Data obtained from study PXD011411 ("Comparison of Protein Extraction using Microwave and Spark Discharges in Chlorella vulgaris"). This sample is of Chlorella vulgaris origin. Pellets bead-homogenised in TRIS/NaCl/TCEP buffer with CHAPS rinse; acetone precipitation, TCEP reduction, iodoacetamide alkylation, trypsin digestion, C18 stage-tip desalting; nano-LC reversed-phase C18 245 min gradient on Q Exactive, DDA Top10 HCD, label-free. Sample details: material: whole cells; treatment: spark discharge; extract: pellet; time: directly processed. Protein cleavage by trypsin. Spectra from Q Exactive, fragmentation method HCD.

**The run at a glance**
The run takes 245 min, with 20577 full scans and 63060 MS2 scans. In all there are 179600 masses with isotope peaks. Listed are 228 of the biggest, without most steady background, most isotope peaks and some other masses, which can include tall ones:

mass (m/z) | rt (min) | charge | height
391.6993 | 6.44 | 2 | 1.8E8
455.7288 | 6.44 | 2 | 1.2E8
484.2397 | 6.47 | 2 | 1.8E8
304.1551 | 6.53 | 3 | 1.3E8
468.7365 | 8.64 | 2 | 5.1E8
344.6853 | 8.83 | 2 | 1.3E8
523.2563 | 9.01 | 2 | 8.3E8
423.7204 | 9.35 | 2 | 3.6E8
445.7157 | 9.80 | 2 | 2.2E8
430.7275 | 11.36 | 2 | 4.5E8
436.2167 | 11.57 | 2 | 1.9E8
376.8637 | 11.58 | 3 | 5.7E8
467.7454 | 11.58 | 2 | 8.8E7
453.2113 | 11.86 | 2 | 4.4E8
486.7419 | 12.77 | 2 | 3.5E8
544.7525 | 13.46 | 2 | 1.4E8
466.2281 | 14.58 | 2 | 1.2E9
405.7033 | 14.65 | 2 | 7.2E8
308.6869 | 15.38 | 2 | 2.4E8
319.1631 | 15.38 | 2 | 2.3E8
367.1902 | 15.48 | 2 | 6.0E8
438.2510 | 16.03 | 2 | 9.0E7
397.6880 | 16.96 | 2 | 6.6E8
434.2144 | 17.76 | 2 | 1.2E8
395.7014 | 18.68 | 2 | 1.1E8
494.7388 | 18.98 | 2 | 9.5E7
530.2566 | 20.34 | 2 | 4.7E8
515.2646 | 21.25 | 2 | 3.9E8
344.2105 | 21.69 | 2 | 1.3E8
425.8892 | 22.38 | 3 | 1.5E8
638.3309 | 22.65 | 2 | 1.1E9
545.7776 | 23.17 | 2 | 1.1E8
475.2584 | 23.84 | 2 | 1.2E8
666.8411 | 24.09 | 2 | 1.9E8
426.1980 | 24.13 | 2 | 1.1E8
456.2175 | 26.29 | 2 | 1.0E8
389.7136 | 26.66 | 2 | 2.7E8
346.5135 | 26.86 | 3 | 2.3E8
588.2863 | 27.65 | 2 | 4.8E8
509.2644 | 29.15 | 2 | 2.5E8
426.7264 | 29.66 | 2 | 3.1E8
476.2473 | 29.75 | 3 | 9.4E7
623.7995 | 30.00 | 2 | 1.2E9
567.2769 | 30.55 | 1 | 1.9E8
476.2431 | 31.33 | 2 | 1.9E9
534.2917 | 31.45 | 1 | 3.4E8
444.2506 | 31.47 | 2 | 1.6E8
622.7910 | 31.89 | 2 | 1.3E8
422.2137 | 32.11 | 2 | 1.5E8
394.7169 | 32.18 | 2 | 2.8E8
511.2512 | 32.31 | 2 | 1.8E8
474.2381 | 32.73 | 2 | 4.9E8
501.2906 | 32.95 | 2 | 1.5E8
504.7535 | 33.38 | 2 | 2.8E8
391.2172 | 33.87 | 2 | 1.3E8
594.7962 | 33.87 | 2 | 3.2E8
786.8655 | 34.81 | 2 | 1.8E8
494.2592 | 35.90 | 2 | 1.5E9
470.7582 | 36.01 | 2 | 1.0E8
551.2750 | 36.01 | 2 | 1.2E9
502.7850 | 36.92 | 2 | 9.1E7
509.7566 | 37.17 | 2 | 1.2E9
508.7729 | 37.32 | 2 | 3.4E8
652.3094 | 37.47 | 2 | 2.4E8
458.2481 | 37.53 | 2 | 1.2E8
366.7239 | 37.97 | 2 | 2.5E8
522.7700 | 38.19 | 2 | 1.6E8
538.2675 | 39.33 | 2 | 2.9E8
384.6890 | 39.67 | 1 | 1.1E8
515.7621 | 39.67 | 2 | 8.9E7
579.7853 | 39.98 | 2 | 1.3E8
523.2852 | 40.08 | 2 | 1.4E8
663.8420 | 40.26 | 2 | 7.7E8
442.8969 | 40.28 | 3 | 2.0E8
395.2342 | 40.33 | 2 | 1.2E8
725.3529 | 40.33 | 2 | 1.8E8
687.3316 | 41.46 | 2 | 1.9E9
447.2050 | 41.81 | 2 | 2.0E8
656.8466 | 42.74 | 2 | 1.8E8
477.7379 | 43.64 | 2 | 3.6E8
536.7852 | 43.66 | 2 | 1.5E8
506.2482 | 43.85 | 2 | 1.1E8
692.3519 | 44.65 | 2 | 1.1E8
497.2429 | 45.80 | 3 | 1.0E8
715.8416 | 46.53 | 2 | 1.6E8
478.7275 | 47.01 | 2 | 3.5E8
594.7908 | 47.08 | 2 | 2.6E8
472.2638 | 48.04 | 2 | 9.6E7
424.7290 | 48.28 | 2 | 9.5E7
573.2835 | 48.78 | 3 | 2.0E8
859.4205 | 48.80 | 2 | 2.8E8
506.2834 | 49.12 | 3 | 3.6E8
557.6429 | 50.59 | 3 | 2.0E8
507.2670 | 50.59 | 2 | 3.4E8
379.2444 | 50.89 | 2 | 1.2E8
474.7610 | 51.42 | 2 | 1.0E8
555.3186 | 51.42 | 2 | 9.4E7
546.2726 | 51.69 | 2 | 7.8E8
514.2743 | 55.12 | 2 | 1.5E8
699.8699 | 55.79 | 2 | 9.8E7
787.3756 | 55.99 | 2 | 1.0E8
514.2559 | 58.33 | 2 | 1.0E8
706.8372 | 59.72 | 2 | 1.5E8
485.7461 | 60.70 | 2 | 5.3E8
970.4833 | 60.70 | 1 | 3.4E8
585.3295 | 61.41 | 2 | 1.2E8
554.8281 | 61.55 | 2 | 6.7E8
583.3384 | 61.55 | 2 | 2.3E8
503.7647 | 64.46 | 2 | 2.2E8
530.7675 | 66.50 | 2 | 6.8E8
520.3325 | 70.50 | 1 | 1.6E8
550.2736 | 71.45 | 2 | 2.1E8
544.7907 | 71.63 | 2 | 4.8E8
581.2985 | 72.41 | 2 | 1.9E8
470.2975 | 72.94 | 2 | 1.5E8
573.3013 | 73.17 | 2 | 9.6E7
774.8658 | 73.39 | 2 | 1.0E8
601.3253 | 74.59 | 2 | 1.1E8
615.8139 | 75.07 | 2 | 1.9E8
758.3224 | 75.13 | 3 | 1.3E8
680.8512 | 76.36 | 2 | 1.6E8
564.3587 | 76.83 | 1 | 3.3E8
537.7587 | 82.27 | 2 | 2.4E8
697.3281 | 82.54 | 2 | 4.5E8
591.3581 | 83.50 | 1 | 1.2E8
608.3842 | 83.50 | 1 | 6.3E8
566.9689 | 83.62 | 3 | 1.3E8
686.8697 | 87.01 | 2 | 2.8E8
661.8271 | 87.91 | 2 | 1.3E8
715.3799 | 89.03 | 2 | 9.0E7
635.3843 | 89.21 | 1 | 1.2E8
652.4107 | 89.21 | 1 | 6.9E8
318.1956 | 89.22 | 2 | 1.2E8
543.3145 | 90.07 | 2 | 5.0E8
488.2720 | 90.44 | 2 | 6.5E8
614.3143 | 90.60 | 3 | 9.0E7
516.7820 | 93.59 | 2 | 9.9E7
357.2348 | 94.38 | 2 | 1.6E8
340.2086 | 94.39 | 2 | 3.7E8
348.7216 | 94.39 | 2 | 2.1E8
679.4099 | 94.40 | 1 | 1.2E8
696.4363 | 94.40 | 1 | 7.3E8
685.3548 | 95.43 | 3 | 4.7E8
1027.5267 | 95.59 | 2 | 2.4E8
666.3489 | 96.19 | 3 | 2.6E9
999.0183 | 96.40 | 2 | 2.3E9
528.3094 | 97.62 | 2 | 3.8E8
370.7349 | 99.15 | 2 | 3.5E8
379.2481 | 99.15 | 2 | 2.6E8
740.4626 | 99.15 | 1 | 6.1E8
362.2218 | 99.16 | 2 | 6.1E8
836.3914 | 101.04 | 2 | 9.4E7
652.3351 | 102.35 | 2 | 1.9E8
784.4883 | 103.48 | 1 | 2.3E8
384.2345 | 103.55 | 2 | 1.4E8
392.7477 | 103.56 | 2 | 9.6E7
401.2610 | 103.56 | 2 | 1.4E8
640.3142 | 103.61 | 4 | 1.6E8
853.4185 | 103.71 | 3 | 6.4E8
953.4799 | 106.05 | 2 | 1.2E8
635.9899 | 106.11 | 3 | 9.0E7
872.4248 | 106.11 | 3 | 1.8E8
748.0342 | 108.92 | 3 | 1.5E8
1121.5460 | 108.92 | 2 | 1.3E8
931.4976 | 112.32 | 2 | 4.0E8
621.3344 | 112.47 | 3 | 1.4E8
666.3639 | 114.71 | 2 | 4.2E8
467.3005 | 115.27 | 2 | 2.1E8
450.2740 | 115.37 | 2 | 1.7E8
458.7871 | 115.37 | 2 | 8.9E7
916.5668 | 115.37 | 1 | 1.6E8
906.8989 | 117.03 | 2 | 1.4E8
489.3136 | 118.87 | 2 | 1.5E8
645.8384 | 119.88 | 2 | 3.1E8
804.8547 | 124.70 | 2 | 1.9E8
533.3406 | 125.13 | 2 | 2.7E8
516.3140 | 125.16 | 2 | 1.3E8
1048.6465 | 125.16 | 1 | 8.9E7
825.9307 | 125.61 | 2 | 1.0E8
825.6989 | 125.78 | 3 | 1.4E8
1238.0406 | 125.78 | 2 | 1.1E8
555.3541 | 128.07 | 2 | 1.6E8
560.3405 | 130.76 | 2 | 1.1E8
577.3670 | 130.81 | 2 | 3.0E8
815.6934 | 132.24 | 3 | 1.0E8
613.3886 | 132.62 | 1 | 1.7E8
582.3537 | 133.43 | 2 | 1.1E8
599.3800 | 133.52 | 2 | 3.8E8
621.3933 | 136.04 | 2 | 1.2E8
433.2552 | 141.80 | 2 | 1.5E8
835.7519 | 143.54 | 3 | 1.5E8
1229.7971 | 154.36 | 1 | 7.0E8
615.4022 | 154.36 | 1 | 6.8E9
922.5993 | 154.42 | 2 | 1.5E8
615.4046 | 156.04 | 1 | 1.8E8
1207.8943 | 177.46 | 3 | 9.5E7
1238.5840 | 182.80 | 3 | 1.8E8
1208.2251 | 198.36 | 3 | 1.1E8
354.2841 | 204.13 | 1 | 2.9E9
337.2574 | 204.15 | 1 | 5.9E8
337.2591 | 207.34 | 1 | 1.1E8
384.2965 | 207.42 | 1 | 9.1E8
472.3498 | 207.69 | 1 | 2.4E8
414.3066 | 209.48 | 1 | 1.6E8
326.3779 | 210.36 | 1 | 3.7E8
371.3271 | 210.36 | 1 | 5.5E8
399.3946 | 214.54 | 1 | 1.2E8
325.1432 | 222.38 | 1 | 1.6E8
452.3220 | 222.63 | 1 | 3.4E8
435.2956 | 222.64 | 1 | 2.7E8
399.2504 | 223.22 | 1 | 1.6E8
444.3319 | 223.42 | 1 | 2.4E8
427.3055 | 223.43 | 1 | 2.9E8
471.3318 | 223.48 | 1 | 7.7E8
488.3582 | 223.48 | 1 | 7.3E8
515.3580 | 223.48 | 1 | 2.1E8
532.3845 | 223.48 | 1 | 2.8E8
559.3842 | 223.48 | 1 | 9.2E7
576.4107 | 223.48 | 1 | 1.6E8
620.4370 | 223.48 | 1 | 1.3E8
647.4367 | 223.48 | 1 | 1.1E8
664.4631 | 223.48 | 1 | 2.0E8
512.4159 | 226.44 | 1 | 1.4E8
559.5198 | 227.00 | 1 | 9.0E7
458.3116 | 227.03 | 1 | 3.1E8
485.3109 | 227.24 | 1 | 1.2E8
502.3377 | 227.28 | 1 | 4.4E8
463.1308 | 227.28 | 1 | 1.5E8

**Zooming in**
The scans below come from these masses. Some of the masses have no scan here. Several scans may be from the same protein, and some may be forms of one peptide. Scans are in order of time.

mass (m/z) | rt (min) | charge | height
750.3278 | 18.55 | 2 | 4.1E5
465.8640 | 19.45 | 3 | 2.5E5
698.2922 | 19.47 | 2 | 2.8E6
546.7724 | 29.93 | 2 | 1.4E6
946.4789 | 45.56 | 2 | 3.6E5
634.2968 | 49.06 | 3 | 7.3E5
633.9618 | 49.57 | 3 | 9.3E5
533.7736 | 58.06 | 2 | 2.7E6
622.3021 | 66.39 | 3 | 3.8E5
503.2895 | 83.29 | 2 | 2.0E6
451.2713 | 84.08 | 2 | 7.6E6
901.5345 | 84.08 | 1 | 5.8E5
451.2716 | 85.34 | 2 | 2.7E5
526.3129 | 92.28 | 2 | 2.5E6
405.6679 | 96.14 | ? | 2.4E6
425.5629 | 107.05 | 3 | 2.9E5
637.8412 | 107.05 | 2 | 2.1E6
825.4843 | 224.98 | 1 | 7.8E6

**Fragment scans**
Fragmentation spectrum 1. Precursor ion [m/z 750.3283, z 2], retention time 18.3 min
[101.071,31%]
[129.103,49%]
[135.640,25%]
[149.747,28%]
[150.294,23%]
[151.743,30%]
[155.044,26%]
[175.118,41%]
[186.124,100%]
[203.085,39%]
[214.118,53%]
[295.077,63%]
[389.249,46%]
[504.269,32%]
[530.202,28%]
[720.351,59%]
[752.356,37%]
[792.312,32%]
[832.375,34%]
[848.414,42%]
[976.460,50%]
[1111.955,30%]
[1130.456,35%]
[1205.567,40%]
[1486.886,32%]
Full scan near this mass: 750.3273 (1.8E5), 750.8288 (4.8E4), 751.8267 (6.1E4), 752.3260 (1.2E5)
Interpreted peaks:
- 175.118: y1 +R
- 389.249: y3 +TL
- 504.269: y4 +D
- 720.351: y6 +TD
- 848.414: y7 +Q
- 976.460: y8 +Q
- 1205.567: y10 +TQ
- 295.077: b2 +M[Oxidation]M[Oxidation]
- 101.071: imm Q
Peptide call: M[Oxidation]M[Oxidation]TQQQTDDTLR
Estimated probability: 0.98
Source protein: SAP domain-containing protein (D9Q98_001636, A0A9D4YZZ5)

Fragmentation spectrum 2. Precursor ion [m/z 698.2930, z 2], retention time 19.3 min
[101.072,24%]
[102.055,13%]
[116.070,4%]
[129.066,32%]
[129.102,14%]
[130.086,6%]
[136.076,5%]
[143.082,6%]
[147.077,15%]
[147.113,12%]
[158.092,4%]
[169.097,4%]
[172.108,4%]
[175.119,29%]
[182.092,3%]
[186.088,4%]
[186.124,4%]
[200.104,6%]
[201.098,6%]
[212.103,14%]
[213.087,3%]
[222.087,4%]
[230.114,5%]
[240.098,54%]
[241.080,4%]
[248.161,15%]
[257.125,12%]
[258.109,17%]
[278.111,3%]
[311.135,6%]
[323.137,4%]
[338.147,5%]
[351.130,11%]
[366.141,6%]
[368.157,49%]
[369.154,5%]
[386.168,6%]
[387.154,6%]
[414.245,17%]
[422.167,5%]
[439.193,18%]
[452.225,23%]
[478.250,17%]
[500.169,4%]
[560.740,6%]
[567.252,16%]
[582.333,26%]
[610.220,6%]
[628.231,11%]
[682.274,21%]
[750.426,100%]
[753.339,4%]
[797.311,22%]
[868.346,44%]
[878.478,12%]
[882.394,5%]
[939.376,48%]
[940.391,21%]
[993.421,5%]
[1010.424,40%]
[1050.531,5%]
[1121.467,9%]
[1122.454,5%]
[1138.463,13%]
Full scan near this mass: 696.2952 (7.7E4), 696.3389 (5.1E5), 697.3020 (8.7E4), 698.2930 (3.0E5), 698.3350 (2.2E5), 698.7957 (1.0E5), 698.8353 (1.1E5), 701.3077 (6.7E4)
Interpreted peaks:
- 175.119: y1 +R
- 452.225: y3 +YN
- 567.252: y4 +D
- 682.274: y5 +D
- 797.311: y6 +D
- 868.346: y7 +A
- 939.376: y8 +A
- 1010.424: y9 +A
- 1138.463: y10 +Q
- 258.109: b2 +EQ
- 386.168: b3 +Q
- 158.092: y1-17
- 560.740: y10-18^2+
- 240.098: b2-18
- 241.080: b2-17
- 368.157: b3-18
- 439.193: b4-18
- 102.055: a1
- 230.114: a2
- 143.082: AA internal
- 172.108: QA-28 internal
- 200.104: QA internal
- 257.125: QQ internal
- 101.072: imm Q
- 136.076: imm Y
Peptide call: EQQAAADDDYNR
Estimated probability: 0.99
Source protein: Uncharacterized protein (D9Q98_009651, A0A9D4YSC1)

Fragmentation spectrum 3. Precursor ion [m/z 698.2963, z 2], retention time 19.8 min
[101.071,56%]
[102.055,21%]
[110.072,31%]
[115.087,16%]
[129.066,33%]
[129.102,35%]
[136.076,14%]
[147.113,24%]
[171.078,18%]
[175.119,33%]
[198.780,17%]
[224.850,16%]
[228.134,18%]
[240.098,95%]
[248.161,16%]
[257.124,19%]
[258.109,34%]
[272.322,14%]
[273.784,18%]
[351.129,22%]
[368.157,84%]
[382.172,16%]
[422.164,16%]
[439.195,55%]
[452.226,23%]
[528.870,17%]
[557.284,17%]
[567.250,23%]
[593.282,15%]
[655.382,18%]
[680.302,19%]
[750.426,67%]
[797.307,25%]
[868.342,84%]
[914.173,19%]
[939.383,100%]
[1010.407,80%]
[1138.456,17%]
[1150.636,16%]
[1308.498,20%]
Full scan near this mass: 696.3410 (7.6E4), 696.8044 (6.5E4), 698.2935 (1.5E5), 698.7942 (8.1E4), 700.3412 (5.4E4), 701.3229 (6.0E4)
Same precursor as scan 2. Recurring here: scan 2's y1, y3, y4, y6, y7, y8, y9 and y10.
Interpreted peaks:
- 175.119: y1 +R
- 452.226: y3 +YN
- 567.250: y4 +D
- 797.307: y6 +DD
- 868.342: y7 +A
- 939.383: y8 +A
- 1010.407: y9 +A
- 1138.456: y10 +Q
- 258.109: b2 +EQ
- 240.098: b2-18
- 368.157: b3-18
- 439.195: b4-18
- 102.055: a1
- 257.124: QQ internal
- 101.071: imm Q
- 136.076: imm Y
Peptide call: EQQAAADDDYNR
Estimated probability: 0.90
Source protein: Uncharacterized protein (D9Q98_009651, A0A9D4YSC1)

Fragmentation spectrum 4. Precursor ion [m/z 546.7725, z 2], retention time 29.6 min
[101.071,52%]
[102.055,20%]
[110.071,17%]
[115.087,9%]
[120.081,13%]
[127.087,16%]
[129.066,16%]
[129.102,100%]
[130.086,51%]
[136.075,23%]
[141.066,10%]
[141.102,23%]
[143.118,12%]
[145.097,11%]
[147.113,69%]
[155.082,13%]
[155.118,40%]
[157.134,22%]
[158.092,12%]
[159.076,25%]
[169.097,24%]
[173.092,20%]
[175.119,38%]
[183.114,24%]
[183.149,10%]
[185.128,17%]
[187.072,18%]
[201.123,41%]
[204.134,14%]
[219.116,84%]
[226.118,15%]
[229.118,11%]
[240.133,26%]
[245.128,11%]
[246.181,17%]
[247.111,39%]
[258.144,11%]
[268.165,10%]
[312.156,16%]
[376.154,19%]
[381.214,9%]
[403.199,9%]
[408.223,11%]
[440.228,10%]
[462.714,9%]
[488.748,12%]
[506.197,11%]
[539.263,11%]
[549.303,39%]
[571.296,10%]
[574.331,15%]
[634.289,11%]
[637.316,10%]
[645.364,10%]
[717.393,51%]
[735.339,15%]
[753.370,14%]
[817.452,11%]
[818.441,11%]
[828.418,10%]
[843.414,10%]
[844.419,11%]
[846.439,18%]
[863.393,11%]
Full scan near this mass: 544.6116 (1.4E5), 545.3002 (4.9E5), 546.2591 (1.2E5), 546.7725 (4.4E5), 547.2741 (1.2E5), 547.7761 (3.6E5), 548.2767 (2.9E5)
Interpreted peaks:
- 147.113: y1 +K
- 381.214: y3 +AY
- 549.303: y5 +PA
- 717.393: y7 +PA
- 846.439: y8 +E
- 247.111: b2 +M[Oxidation]V
- 376.154: b3 +E
- 129.102: y1-18
- 130.086: y1-17
- 828.418: y8-18
- 183.114: b2-64
- 312.156: b3-64
- 219.116: a2
- 240.133: APA internal
- 403.199: PAAY internal
- 408.223: PAPAA internal
- 102.055: imm E
- 136.075: imm Y
Peptide call: M[Oxidation]VEPAPAAYK
Estimated probability: 0.99
Source protein: Uncharacterized protein (D9Q98_006520, A0A9D4TKQ6)

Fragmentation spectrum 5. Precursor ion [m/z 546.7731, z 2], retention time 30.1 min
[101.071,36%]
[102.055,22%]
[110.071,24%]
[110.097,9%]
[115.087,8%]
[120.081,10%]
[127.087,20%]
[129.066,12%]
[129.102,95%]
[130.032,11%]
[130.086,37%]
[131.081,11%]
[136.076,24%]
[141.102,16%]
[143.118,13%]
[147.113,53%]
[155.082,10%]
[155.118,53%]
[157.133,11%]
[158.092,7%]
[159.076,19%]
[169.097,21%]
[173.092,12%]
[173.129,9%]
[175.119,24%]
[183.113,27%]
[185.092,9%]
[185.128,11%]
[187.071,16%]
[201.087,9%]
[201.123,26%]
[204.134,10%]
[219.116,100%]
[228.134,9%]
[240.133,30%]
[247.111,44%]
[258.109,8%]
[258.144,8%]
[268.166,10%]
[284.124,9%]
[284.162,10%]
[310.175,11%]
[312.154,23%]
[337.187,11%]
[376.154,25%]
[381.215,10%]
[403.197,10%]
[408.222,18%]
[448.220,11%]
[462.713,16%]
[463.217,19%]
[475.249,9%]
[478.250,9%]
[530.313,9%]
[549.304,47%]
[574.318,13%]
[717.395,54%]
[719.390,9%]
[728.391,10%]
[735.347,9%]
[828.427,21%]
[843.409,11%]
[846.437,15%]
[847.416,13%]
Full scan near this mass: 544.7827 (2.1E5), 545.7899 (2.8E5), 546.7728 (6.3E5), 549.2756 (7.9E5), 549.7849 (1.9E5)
The same precursor as scan 4. The peaks in common include scan 4's b2, b3, y1, y3, y5, y7 and y8.
Interpreted peaks:
- 147.113: y1 +K
- 310.175: y2 +Y
- 381.215: y3 +A
- 549.304: y5 +PA
- 717.395: y7 +PA
- 846.437: y8 +E
- 247.111: b2 +M[Oxidation]V
- 376.154: b3 +E
- 129.102: y1-18
- 130.086: y1-17
- 828.427: y8-18
- 183.113: b2-64
- 312.154: b3-64
- 219.116: a2
- 240.133: APA internal
- 337.187: PAPA internal
- 403.197: PAAY internal
- 408.222: PAPAA internal
- 102.055: imm E
- 136.076: imm Y
Peptide call: M[Oxidation]VEPAPAAYK
Estimated probability: 0.99
Source protein: Uncharacterized protein (D9Q98_006520, A0A9D4TKQ6)

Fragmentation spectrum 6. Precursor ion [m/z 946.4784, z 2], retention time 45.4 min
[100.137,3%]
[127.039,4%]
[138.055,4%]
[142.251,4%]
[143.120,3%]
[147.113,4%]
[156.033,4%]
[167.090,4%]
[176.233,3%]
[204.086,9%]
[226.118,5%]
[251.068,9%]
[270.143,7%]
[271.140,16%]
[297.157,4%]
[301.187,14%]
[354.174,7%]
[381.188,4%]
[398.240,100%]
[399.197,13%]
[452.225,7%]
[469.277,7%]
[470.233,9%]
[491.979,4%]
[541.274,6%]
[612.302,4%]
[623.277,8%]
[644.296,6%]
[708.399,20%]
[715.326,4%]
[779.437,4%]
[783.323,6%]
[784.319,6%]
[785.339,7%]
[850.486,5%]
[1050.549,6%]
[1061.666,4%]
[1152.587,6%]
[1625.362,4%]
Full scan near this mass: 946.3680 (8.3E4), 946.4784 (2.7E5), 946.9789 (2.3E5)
Interpreted peaks:
- 147.113: y1 +K
- 301.187: y3 +PG
- 398.240: y4 +P
- 469.277: y5 +A
- 708.399: y8 +PAA
- 779.437: y9 +A
- 850.486: y10 +A
- 1050.549: y12 +EA
- 271.140: b4
- 399.197: b6 +AG
- 470.233: b7 +A
- 541.274: b8 +A
- 612.302: b9 +A
- 381.188: b6-18
- 452.225: b7-18
Peptide call: AAAGAGAAAETEAAAPAAAPPGK
Estimated probability: 0.99
Source protein: Thioredoxin domain-containing protein (D9Q98_004322, A0A9D4TPK4)

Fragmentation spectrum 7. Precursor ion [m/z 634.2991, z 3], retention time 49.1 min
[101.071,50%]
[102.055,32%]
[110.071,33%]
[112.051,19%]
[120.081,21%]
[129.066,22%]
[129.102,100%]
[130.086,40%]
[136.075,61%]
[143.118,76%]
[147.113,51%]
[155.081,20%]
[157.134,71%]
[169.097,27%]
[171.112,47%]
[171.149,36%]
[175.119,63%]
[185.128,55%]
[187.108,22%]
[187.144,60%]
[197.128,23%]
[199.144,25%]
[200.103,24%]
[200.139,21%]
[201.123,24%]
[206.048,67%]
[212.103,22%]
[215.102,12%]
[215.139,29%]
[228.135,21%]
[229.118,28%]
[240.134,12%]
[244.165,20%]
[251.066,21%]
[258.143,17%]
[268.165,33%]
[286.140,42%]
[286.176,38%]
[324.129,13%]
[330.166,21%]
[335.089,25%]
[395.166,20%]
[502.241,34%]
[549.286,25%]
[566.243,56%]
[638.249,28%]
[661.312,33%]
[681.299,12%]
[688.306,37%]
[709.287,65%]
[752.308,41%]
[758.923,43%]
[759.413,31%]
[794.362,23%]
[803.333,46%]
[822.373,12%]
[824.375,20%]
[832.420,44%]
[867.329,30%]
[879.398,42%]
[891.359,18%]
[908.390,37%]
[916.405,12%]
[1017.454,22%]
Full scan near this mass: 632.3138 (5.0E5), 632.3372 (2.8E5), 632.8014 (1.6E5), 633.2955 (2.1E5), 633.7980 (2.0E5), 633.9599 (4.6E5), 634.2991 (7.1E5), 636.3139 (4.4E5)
Interpreted peaks:
- 175.119: y1 +R
- 794.362: y6
- 908.390: y7 +N
- 324.129: b3 +ADH
- 395.166: b4 +A
- 638.249: b7 +GEG
- 709.287: b8 +A
- 822.373: b9 +I
- 879.398: b10 +G
- 891.359: y7-17
- 102.055: imm E
- 110.071: imm H
- 136.075: imm Y
Peptide call: ADHAGEGAIGINNNNYNR isolated at M+1
Estimated probability: 0.90
Source protein: SAP domain-containing protein (D9Q98_001636, A0A9D4YZZ5)

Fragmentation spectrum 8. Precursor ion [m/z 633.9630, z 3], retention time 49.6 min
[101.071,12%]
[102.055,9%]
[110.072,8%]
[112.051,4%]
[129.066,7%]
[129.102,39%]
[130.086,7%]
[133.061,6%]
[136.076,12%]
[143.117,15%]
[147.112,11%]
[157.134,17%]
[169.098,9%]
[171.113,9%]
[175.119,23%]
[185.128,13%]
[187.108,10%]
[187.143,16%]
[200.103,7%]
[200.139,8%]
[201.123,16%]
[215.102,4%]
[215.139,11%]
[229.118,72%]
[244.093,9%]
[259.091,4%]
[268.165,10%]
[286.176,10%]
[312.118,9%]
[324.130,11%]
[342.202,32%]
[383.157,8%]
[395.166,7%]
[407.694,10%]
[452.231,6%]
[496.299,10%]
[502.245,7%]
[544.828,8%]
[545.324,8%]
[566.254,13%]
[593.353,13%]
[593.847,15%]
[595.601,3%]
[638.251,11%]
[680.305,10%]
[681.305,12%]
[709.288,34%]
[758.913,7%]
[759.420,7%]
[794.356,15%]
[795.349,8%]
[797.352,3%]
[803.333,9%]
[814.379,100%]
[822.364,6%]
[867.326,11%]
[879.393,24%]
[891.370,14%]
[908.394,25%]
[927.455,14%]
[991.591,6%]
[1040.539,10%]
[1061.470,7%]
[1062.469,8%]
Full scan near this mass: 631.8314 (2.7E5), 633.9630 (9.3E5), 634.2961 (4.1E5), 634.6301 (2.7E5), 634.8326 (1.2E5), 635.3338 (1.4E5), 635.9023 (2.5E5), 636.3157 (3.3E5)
Interpreted peaks:
- 175.119: y1 +R
- 680.305: y5
- 794.356: y6 +N
- 908.394: y7 +N
- 324.130: b3 +ADH
- 395.166: b4 +A
- 638.251: b7 +GEG
- 709.288: b8 +A
- 822.364: b9 +I
- 879.393: b10 +G
- 891.370: y7-17
- 1061.470: y9-17
- 797.352: b16-18^2+
- 244.093: GEG internal
- 102.055: imm E
- 110.072: imm H
- 136.076: imm Y
- 1062.469: y9-17 iso1
Peptide call: ADHAGEGAIGINNNNYNR
Estimated probability: 0.99
Source protein: SAP domain-containing protein (D9Q98_001636, A0A9D4YZZ5)

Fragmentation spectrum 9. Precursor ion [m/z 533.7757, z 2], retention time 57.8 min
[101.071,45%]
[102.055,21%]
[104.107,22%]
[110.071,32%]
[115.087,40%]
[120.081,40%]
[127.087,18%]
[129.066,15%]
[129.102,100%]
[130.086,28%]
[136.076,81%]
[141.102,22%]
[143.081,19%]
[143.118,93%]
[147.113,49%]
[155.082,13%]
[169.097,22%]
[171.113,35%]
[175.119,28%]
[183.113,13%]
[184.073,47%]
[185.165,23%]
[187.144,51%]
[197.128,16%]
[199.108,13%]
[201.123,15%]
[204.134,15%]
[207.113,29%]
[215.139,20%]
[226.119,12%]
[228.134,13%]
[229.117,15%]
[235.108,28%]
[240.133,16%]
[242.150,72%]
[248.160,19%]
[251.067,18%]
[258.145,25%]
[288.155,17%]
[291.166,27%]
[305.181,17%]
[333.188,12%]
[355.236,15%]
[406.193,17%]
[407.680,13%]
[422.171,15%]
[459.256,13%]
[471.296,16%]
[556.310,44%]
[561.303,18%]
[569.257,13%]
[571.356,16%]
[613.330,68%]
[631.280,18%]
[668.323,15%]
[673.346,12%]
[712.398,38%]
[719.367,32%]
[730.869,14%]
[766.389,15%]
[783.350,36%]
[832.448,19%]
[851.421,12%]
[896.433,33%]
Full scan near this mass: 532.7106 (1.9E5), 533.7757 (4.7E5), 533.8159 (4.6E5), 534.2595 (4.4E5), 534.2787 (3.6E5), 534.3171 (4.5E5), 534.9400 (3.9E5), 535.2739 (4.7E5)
Interpreted peaks:
- 147.113: y1 +K
- 291.166: y3 +GS
- 406.193: y4 +D
- 569.257: y5 +Y
- 668.323: y6 +V
- 783.350: y7 +D
- 896.433: y8 +I
- 171.113: b2 +AV
- 129.102: y1-18
- 130.086: y1-17
- 143.118: a2
- 136.076: imm Y
Peptide call: AVIDVYDGSK
Estimated probability: 0.99
Source protein: Uncharacterized protein (D9Q98_006520, A0A9D4TKQ6)

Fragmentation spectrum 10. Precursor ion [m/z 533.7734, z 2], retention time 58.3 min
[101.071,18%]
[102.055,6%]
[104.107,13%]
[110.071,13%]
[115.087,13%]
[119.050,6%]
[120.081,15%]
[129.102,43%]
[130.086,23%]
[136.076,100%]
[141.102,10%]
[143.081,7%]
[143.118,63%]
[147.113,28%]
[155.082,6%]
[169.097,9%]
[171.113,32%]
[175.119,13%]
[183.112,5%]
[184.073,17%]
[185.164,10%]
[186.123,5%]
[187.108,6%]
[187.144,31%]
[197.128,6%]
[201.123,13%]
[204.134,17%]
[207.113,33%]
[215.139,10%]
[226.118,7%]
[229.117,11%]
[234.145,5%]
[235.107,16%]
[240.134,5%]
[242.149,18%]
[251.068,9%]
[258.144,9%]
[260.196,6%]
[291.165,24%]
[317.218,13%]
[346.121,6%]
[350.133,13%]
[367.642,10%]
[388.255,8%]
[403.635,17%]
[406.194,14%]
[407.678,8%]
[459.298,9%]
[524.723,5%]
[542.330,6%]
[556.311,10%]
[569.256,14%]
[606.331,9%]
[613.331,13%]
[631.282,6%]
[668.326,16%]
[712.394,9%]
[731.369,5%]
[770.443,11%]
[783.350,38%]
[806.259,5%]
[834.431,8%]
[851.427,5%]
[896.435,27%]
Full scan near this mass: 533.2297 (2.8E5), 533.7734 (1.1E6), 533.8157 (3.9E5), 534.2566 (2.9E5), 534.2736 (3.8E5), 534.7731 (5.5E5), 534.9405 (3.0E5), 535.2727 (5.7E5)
The same precursor as scan 9. Shared peaks include that scan's b2, y1, y3, y4, y5, y6, y7 and y8.
Interpreted peaks:
- 147.113: y1 +K
- 234.145: y2 +S
- 291.165: y3 +G
- 406.194: y4 +D
- 569.256: y5 +Y
- 668.326: y6 +V
- 783.350: y7 +D
- 896.435: y8 +I
- 171.113: b2 +AV
- 129.102: y1-18
- 130.086: y1-17
- 143.118: a2
- 136.076: imm Y
Peptide call: AVIDVYDGSK
Estimated probability: 0.99
Source protein: Uncharacterized protein (D9Q98_006520, A0A9D4TKQ6)

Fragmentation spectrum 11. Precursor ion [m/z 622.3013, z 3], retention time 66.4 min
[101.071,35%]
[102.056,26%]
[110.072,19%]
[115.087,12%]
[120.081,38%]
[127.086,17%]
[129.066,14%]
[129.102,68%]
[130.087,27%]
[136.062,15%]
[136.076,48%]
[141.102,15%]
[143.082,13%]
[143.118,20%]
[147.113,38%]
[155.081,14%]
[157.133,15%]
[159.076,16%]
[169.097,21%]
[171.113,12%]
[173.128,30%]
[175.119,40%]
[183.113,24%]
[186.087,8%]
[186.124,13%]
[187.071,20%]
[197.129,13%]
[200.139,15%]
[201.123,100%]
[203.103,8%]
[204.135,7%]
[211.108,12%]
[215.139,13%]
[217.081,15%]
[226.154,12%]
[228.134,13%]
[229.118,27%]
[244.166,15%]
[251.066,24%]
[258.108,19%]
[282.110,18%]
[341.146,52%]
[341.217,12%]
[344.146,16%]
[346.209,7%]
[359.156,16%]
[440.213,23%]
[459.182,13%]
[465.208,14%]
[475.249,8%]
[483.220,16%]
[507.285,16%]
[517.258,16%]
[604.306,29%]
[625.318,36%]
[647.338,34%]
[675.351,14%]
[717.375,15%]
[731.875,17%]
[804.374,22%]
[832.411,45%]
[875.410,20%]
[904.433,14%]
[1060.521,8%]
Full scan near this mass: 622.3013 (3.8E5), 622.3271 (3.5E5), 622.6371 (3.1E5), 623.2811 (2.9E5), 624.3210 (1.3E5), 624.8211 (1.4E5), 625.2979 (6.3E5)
Interpreted peaks:
- 175.119: y1 +R
- 625.318: y11^2+
- 731.875: y13^2+ +NV
- 217.081: b2 +TD
- 101.071: imm Q
- 120.081: imm F
Peptide call: TDGQNVGNFITDRPSSR isolated at M+1
Estimated probability: 0.70
Also possible: none of these (0.30)
Source protein: SAP domain-containing protein (D9Q98_001636, A0A9D4YZZ5), if the peptide is right

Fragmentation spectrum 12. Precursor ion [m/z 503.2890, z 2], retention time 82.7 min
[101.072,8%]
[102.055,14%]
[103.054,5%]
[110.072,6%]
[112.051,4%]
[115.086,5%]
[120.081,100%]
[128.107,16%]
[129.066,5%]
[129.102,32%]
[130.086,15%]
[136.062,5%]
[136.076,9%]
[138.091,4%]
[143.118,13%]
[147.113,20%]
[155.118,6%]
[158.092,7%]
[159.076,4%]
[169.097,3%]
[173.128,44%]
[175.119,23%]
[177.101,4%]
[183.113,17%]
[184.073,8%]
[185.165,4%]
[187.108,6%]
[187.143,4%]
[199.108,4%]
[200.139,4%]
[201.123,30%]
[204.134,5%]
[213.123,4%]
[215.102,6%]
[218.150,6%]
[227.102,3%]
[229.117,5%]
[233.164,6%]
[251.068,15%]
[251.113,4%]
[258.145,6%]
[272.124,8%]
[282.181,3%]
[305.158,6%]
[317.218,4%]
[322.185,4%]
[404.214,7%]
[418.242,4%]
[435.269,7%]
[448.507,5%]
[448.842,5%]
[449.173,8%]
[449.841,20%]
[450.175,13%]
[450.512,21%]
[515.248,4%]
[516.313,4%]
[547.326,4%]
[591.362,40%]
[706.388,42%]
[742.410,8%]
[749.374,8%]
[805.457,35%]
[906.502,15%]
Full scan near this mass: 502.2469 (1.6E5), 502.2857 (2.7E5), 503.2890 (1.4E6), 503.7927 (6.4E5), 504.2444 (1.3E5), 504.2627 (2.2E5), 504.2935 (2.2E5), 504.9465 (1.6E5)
Interpreted peaks:
- 175.119: y1 +R
- 322.185: y2 +F
- 435.269: y3 +I
- 591.362: y5 +GV
- 706.388: y6 +D
- 805.457: y7 +V
- 906.502: y8 +T
- 201.123: b2 +VT
- 158.092: y1-17
- 305.158: y2-17
- 418.242: y3-17
- 183.113: b2-18
- 282.181: b3-18
- 173.128: a2
- 187.108: VD-28 internal
- 215.102: VD internal
- 272.124: VDG internal
- 120.081: imm F
Peptide call: VTVDGVIFR
Estimated probability: 0.99
Source protein: Uncharacterized protein (D9Q98_006520, A0A9D4TKQ6)

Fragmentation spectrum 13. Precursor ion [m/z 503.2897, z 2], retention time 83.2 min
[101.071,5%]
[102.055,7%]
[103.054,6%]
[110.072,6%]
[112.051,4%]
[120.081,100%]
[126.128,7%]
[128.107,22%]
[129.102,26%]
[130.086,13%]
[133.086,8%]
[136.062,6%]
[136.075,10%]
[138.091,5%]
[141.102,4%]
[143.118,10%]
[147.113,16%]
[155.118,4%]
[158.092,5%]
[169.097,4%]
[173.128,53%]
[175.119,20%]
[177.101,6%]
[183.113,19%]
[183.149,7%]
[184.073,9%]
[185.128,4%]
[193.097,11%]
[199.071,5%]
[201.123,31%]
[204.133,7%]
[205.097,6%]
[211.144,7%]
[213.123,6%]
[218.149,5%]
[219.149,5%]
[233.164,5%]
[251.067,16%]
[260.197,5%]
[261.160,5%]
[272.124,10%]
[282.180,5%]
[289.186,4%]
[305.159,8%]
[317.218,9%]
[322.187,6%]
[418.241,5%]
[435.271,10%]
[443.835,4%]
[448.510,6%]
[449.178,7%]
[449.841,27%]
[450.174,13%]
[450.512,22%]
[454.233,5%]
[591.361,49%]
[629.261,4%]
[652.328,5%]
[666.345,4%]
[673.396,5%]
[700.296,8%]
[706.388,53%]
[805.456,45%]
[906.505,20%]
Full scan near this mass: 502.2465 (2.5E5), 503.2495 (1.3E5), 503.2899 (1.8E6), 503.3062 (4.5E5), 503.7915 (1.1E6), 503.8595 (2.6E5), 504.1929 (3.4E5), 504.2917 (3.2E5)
Same precursor as scan 12. Shared peaks include that scan's b2, y1, y2, y3, y5, y6, y7 and y8.
Interpreted peaks:
- 175.119: y1 +R
- 322.187: y2 +F
- 435.271: y3 +I
- 591.361: y5 +GV
- 706.388: y6 +D
- 805.456: y7 +V
- 906.505: y8 +T
- 201.123: b2 +VT
- 158.092: y1-17
- 305.159: y2-17
- 418.241: y3-17
- 183.113: b2-18
- 282.180: b3-18
- 454.233: b5-18
- 173.128: a2
- 233.164: IF-28 internal
- 261.160: IF internal
- 272.124: VDG internal
- 120.081: imm F
Peptide call: VTVDGVIFR
Estimated probability: 0.99
Source protein: Uncharacterized protein (D9Q98_006520, A0A9D4TKQ6)

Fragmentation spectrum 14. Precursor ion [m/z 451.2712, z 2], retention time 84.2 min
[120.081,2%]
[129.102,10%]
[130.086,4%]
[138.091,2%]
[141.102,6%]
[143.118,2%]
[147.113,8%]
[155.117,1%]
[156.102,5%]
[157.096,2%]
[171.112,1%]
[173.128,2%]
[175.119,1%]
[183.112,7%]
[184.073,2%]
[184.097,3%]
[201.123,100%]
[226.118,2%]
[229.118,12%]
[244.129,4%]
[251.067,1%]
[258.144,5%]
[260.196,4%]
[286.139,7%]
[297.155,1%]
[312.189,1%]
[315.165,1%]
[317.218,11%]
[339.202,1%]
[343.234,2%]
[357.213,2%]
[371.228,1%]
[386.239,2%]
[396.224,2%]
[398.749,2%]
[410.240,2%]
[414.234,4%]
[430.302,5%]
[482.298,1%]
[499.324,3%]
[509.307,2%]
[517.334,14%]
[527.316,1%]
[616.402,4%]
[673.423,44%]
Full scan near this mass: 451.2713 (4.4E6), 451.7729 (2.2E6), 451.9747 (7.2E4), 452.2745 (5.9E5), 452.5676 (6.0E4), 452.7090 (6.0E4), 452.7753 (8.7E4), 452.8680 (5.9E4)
Interpreted peaks:
- 147.113: y1 +K
- 260.196: y2 +I
- 317.218: y3 +G
- 430.302: y4 +L
- 517.334: y5 +S
- 616.402: y6 +V
- 673.423: y7 +G
- 229.118: b2 +DL
- 286.139: b3 +G
- 129.102: y1-18
- 130.086: y1-17
- 499.324: y5-18
- 201.123: a2
- 258.144: a3
- 143.118: LG-28 internal
- 157.096: GV internal
- 171.112: LG internal
- 226.118: GVS-18 internal
- 244.129: GVS internal
- 357.213: LGVS internal
- 371.228: SLGI internal
Peptide call: DLGVSLGIK
Estimated probability: 0.99
Source protein: Thioredoxin domain-containing protein (D9Q98_004322, A0A9D4TPK4)

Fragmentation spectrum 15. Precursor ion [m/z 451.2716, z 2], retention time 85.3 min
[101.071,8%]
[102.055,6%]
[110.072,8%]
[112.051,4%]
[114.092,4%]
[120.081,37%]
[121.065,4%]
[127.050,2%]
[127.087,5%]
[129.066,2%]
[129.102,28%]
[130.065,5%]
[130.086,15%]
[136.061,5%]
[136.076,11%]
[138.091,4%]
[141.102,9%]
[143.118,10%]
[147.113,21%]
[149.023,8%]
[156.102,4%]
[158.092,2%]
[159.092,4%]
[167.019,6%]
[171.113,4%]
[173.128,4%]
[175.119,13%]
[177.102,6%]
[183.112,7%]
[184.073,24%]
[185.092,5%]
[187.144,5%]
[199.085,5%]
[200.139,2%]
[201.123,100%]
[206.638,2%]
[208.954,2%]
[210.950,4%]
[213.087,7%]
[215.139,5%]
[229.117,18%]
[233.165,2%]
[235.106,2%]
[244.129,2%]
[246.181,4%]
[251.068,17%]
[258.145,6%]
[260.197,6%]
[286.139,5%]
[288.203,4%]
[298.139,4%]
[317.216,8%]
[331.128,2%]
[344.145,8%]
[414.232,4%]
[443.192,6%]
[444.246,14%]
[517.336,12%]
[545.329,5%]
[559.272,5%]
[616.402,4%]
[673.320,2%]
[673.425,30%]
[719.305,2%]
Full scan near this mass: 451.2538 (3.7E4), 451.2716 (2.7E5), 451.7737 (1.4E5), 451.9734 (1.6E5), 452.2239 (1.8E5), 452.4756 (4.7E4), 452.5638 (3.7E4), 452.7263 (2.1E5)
Same precursor as scan 14. Shared peaks include scan 14's b2, b3, y1, y2, y3, y5, y6 and y7.
Interpreted peaks:
- 147.113: y1 +K
- 260.197: y2 +I
- 317.216: y3 +G
- 517.336: y5 +SL
- 616.402: y6 +V
- 673.425: y7 +G
- 229.117: b2 +DL
- 286.139: b3 +G
- 129.102: y1-18
- 130.086: y1-17
- 201.123: a2
- 258.145: a3
- 244.129: GVS internal
Peptide call: DLGVSLGIK
Estimated probability: 0.99
Source protein: Thioredoxin domain-containing protein (D9Q98_004322, A0A9D4TPK4)

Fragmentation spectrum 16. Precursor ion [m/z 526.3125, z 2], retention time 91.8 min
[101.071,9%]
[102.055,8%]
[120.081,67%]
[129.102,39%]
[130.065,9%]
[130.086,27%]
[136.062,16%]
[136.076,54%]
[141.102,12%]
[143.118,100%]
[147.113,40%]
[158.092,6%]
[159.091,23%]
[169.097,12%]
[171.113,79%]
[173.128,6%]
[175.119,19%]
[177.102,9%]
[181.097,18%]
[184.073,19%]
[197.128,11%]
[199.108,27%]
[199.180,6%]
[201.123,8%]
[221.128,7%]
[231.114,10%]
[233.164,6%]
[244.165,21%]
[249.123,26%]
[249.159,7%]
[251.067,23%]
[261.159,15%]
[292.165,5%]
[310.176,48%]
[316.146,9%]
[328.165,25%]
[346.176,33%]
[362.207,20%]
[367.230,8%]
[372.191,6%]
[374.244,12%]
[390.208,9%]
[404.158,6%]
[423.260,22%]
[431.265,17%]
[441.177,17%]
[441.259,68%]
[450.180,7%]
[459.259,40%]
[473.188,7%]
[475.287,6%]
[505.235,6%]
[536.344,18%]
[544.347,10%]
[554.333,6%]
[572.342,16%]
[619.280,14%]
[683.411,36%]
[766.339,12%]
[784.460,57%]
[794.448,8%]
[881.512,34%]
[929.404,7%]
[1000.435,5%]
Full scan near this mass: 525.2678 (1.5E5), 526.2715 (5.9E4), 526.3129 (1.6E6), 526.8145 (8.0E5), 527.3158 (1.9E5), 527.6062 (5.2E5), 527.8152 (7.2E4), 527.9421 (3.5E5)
Interpreted peaks:
- 147.113: y1 +K
- 310.176: y2 +Y
- 423.260: y3 +L
- 536.344: y4 +L
- 683.411: y5 +F
- 784.460: y6 +T
- 881.512: y7 +P
- 441.259: y7^2+
- 171.113: b2 +VA
- 129.102: y1-18
- 130.086: y1-17
- 292.165: y2-18
- 143.118: a2
- 141.102: AP-28 internal
- 169.097: AP internal
- 181.097: PT-18 internal
- 199.108: PT internal
- 221.128: TF-28 internal
- 231.114: TF-18 internal
- 233.164: FL-28 internal
- 249.123: TF internal
- 261.159: FL internal
- 328.165: PTF-18 internal
- 346.176: PTF internal
- 362.207: TFL internal
- 374.244: FLL internal
- 459.259: PTFL internal
- 475.287: TFLL internal
- 572.342: PTFLL internal
- 120.081: imm F
- 136.076: imm Y
Peptide call: VAPTFLLYK
Estimated probability: 0.99
Source protein: Thioredoxin domain-containing protein (D9Q98_004322, A0A9D4TPK4)

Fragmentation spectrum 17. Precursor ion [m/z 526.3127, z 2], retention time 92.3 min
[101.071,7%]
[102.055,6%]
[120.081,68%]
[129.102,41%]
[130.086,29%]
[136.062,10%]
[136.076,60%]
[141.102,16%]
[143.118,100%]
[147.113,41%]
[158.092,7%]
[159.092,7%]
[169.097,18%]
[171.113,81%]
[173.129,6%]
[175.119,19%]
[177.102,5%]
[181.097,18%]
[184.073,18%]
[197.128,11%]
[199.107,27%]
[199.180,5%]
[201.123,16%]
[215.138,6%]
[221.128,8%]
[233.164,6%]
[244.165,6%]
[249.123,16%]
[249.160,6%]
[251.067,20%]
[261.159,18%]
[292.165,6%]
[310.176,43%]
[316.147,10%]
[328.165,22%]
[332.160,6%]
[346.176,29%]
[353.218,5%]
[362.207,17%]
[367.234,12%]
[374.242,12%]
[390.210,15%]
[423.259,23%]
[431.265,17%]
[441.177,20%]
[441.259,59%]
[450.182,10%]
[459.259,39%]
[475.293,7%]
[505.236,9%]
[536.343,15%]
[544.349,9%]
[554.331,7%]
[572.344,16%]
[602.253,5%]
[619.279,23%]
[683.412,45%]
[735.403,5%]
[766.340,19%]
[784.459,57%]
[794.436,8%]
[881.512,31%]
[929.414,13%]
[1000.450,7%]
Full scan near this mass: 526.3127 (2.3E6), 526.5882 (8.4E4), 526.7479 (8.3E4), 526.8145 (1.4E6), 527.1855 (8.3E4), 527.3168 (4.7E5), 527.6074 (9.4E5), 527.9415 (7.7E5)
The same precursor as scan 16. The peaks in common include scan 16's y1, y2, y3, y4, y5, y6, y7 and y7^2+.
Interpreted peaks:
- 147.113: y1 +K
- 310.176: y2 +Y
- 423.259: y3 +L
- 536.343: y4 +L
- 683.412: y5 +F
- 784.459: y6 +T
- 881.512: y7 +P
- 441.259: y7^2+
- 171.113: b2 +VA
- 129.102: y1-18
- 130.086: y1-17
- 292.165: y2-18
- 143.118: a2
- 141.102: AP-28 internal
- 169.097: AP internal
- 181.097: PT-18 internal
- 199.107: PT internal
- 221.128: TF-28 internal
- 233.164: FL-28 internal
- 249.123: TF internal
- 261.159: FL internal
- 328.165: PTF-18 internal
- 346.176: PTF internal
- 362.207: TFL internal
- 374.242: FLL internal
- 459.259: PTFL internal
- 475.293: TFLL internal
- 572.344: PTFLL internal
- 735.403: PTFLLY internal
- 120.081: imm F
- 136.076: imm Y
Peptide call: VAPTFLLYK
Estimated probability: 0.99
Source protein: Thioredoxin domain-containing protein (D9Q98_004322, A0A9D4TPK4)

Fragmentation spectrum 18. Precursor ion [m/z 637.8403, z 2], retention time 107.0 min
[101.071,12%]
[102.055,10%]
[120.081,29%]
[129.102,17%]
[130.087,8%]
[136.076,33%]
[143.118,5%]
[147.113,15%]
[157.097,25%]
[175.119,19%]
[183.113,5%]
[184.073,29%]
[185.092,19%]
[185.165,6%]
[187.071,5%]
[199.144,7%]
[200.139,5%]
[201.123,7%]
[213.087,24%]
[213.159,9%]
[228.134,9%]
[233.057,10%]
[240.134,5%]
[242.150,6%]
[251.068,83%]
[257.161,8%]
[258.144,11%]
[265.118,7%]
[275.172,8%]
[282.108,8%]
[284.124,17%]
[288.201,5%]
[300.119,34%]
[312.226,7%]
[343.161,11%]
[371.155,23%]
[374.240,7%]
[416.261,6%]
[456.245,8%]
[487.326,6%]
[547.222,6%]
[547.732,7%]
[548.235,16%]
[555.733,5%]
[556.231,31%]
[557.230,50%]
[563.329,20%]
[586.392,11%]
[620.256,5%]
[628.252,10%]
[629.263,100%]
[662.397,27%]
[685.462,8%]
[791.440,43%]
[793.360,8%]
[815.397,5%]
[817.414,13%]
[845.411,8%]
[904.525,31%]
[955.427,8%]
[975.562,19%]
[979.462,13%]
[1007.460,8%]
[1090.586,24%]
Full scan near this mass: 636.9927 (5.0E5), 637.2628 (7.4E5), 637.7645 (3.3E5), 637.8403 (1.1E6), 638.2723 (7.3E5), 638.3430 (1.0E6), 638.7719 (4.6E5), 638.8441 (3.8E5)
Interpreted peaks:
- 175.119: y1 +R
- 288.201: y2 +I
- 416.261: y3 +Q
- 563.329: y4 +F
- 662.397: y5 +V
- 791.440: y6 +E
- 904.525: y7 +L
- 975.562: y8 +A
- 1090.586: y9 +D
- 185.092: b2 +SP
- 300.119: b3 +D
- 371.155: b4 +A
- 282.108: b3-18
- 157.097: a2
- 343.161: a4
- 284.124: PDA internal
- 101.071: imm Q
- 102.055: imm E
- 120.081: imm F
Peptide call: SPDALEVFQIR
Estimated probability: 0.99
Source protein: Uncharacterized protein (D9Q98_006520, A0A9D4TKQ6)

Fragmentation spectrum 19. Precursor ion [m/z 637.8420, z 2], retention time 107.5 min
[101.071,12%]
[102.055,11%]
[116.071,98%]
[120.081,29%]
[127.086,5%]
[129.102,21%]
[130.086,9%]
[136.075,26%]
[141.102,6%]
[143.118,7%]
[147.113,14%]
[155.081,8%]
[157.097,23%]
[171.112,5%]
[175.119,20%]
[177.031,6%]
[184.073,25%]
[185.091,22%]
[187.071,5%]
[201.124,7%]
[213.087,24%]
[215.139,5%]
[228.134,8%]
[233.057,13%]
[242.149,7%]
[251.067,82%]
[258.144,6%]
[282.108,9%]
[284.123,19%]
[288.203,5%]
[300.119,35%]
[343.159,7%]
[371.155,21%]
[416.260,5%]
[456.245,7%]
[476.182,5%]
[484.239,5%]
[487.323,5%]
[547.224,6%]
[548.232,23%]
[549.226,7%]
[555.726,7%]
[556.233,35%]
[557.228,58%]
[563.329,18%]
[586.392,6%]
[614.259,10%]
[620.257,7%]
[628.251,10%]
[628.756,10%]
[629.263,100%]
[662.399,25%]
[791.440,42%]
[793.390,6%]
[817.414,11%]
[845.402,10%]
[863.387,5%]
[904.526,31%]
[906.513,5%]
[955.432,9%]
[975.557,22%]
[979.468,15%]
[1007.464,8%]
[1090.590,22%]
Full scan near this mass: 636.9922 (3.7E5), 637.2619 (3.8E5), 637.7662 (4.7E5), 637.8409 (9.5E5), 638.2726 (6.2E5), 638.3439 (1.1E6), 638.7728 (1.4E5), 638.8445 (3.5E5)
Same precursor as scan 18. Shared peaks include that scan's y2, y3, y4, y5, y6, y7, y8 and y9.
Interpreted peaks:
- 175.119: y1 +R
- 288.203: y2 +I
- 416.260: y3 +Q
- 563.329: y4 +F
- 662.399: y5 +V
- 791.440: y6 +E
- 904.526: y7 +L
- 975.557: y8 +A
- 1090.590: y9 +D
- 185.091: b2 +SP
- 300.119: b3 +D
- 371.155: b4 +A
- 484.239: b5 +L
- 282.108: b3-18
- 157.097: a2
- 343.159: a4
- 456.245: a5
- 284.123: PDA internal
- 101.071: imm Q
- 102.055: imm E
- 120.081: imm F
Peptide call: SPDALEVFQIR
Estimated probability: 0.99
Source protein: Uncharacterized protein (D9Q98_006520, A0A9D4TKQ6)

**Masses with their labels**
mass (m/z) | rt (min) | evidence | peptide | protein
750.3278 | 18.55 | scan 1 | M[Oxidation]M[Oxidation]TQQQTDDTLR | SAP domain-containing protein (A0A9D4YZZ5)
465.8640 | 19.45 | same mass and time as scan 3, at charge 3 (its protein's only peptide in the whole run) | EQQAAADDDYNR | Uncharacterized protein (A0A9D4YSC1) (rests on one peptide)
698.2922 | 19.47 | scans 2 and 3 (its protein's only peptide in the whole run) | EQQAAADDDYNR | Uncharacterized protein (A0A9D4YSC1) (rests on one peptide)
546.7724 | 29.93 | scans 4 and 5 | M[Oxidation]VEPAPAAYK | Uncharacterized protein (A0A9D4TKQ6)
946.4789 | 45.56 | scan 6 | AAAGAGAAAETEAAAPAAAPPGK | Thioredoxin domain-containing protein (A0A9D4TPK4)
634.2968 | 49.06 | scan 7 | ADHAGEGAIGINNNNYNR isolated at M+1 | SAP domain-containing protein (A0A9D4YZZ5)
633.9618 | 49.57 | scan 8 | ADHAGEGAIGINNNNYNR | SAP domain-containing protein (A0A9D4YZZ5)
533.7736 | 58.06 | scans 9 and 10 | AVIDVYDGSK | Uncharacterized protein (A0A9D4TKQ6)
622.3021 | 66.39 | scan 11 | TDGQNVGNFITDRPSSR isolated at M+1 (uncertain) | SAP domain-containing protein (A0A9D4YZZ5), if the peptide is right
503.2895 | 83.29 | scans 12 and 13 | VTVDGVIFR | Uncharacterized protein (A0A9D4TKQ6)
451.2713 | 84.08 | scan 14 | DLGVSLGIK | Thioredoxin domain-containing protein (A0A9D4TPK4)
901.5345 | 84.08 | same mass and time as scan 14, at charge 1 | DLGVSLGIK | Thioredoxin domain-containing protein (A0A9D4TPK4)
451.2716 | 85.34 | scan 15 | DLGVSLGIK | Thioredoxin domain-containing protein (A0A9D4TPK4)
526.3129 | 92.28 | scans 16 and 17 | VAPTFLLYK | Thioredoxin domain-containing protein (A0A9D4TPK4)
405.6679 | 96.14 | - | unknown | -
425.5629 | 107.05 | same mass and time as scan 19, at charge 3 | SPDALEVFQIR | Uncharacterized protein (A0A9D4TKQ6)
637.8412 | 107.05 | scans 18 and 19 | SPDALEVFQIR | Uncharacterized protein (A0A9D4TKQ6)
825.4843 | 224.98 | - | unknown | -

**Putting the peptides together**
- Scans 1, 7 and 8: 2 peptides of SAP domain-containing protein (D9Q98_001636, A0A9D4YZZ5). These scans cover residues 1-12 and 73-90 of its 208 residues. Scan 11 may belong here too.
- Scans 4, 5, 9, 10, 12, 13, 18 and 19: 4 peptides of Uncharacterized protein (D9Q98_006520, A0A9D4TKQ6). These scans cover residues 98-108, 327-336, 453-462 and 536-544 of its 560 residues.
- Scans 6, 14, 15, 16 and 17: 3 peptides of Thioredoxin domain-containing protein (D9Q98_004322, A0A9D4TPK4). These scans cover residues 67-89 and 154-171 of its 195 residues.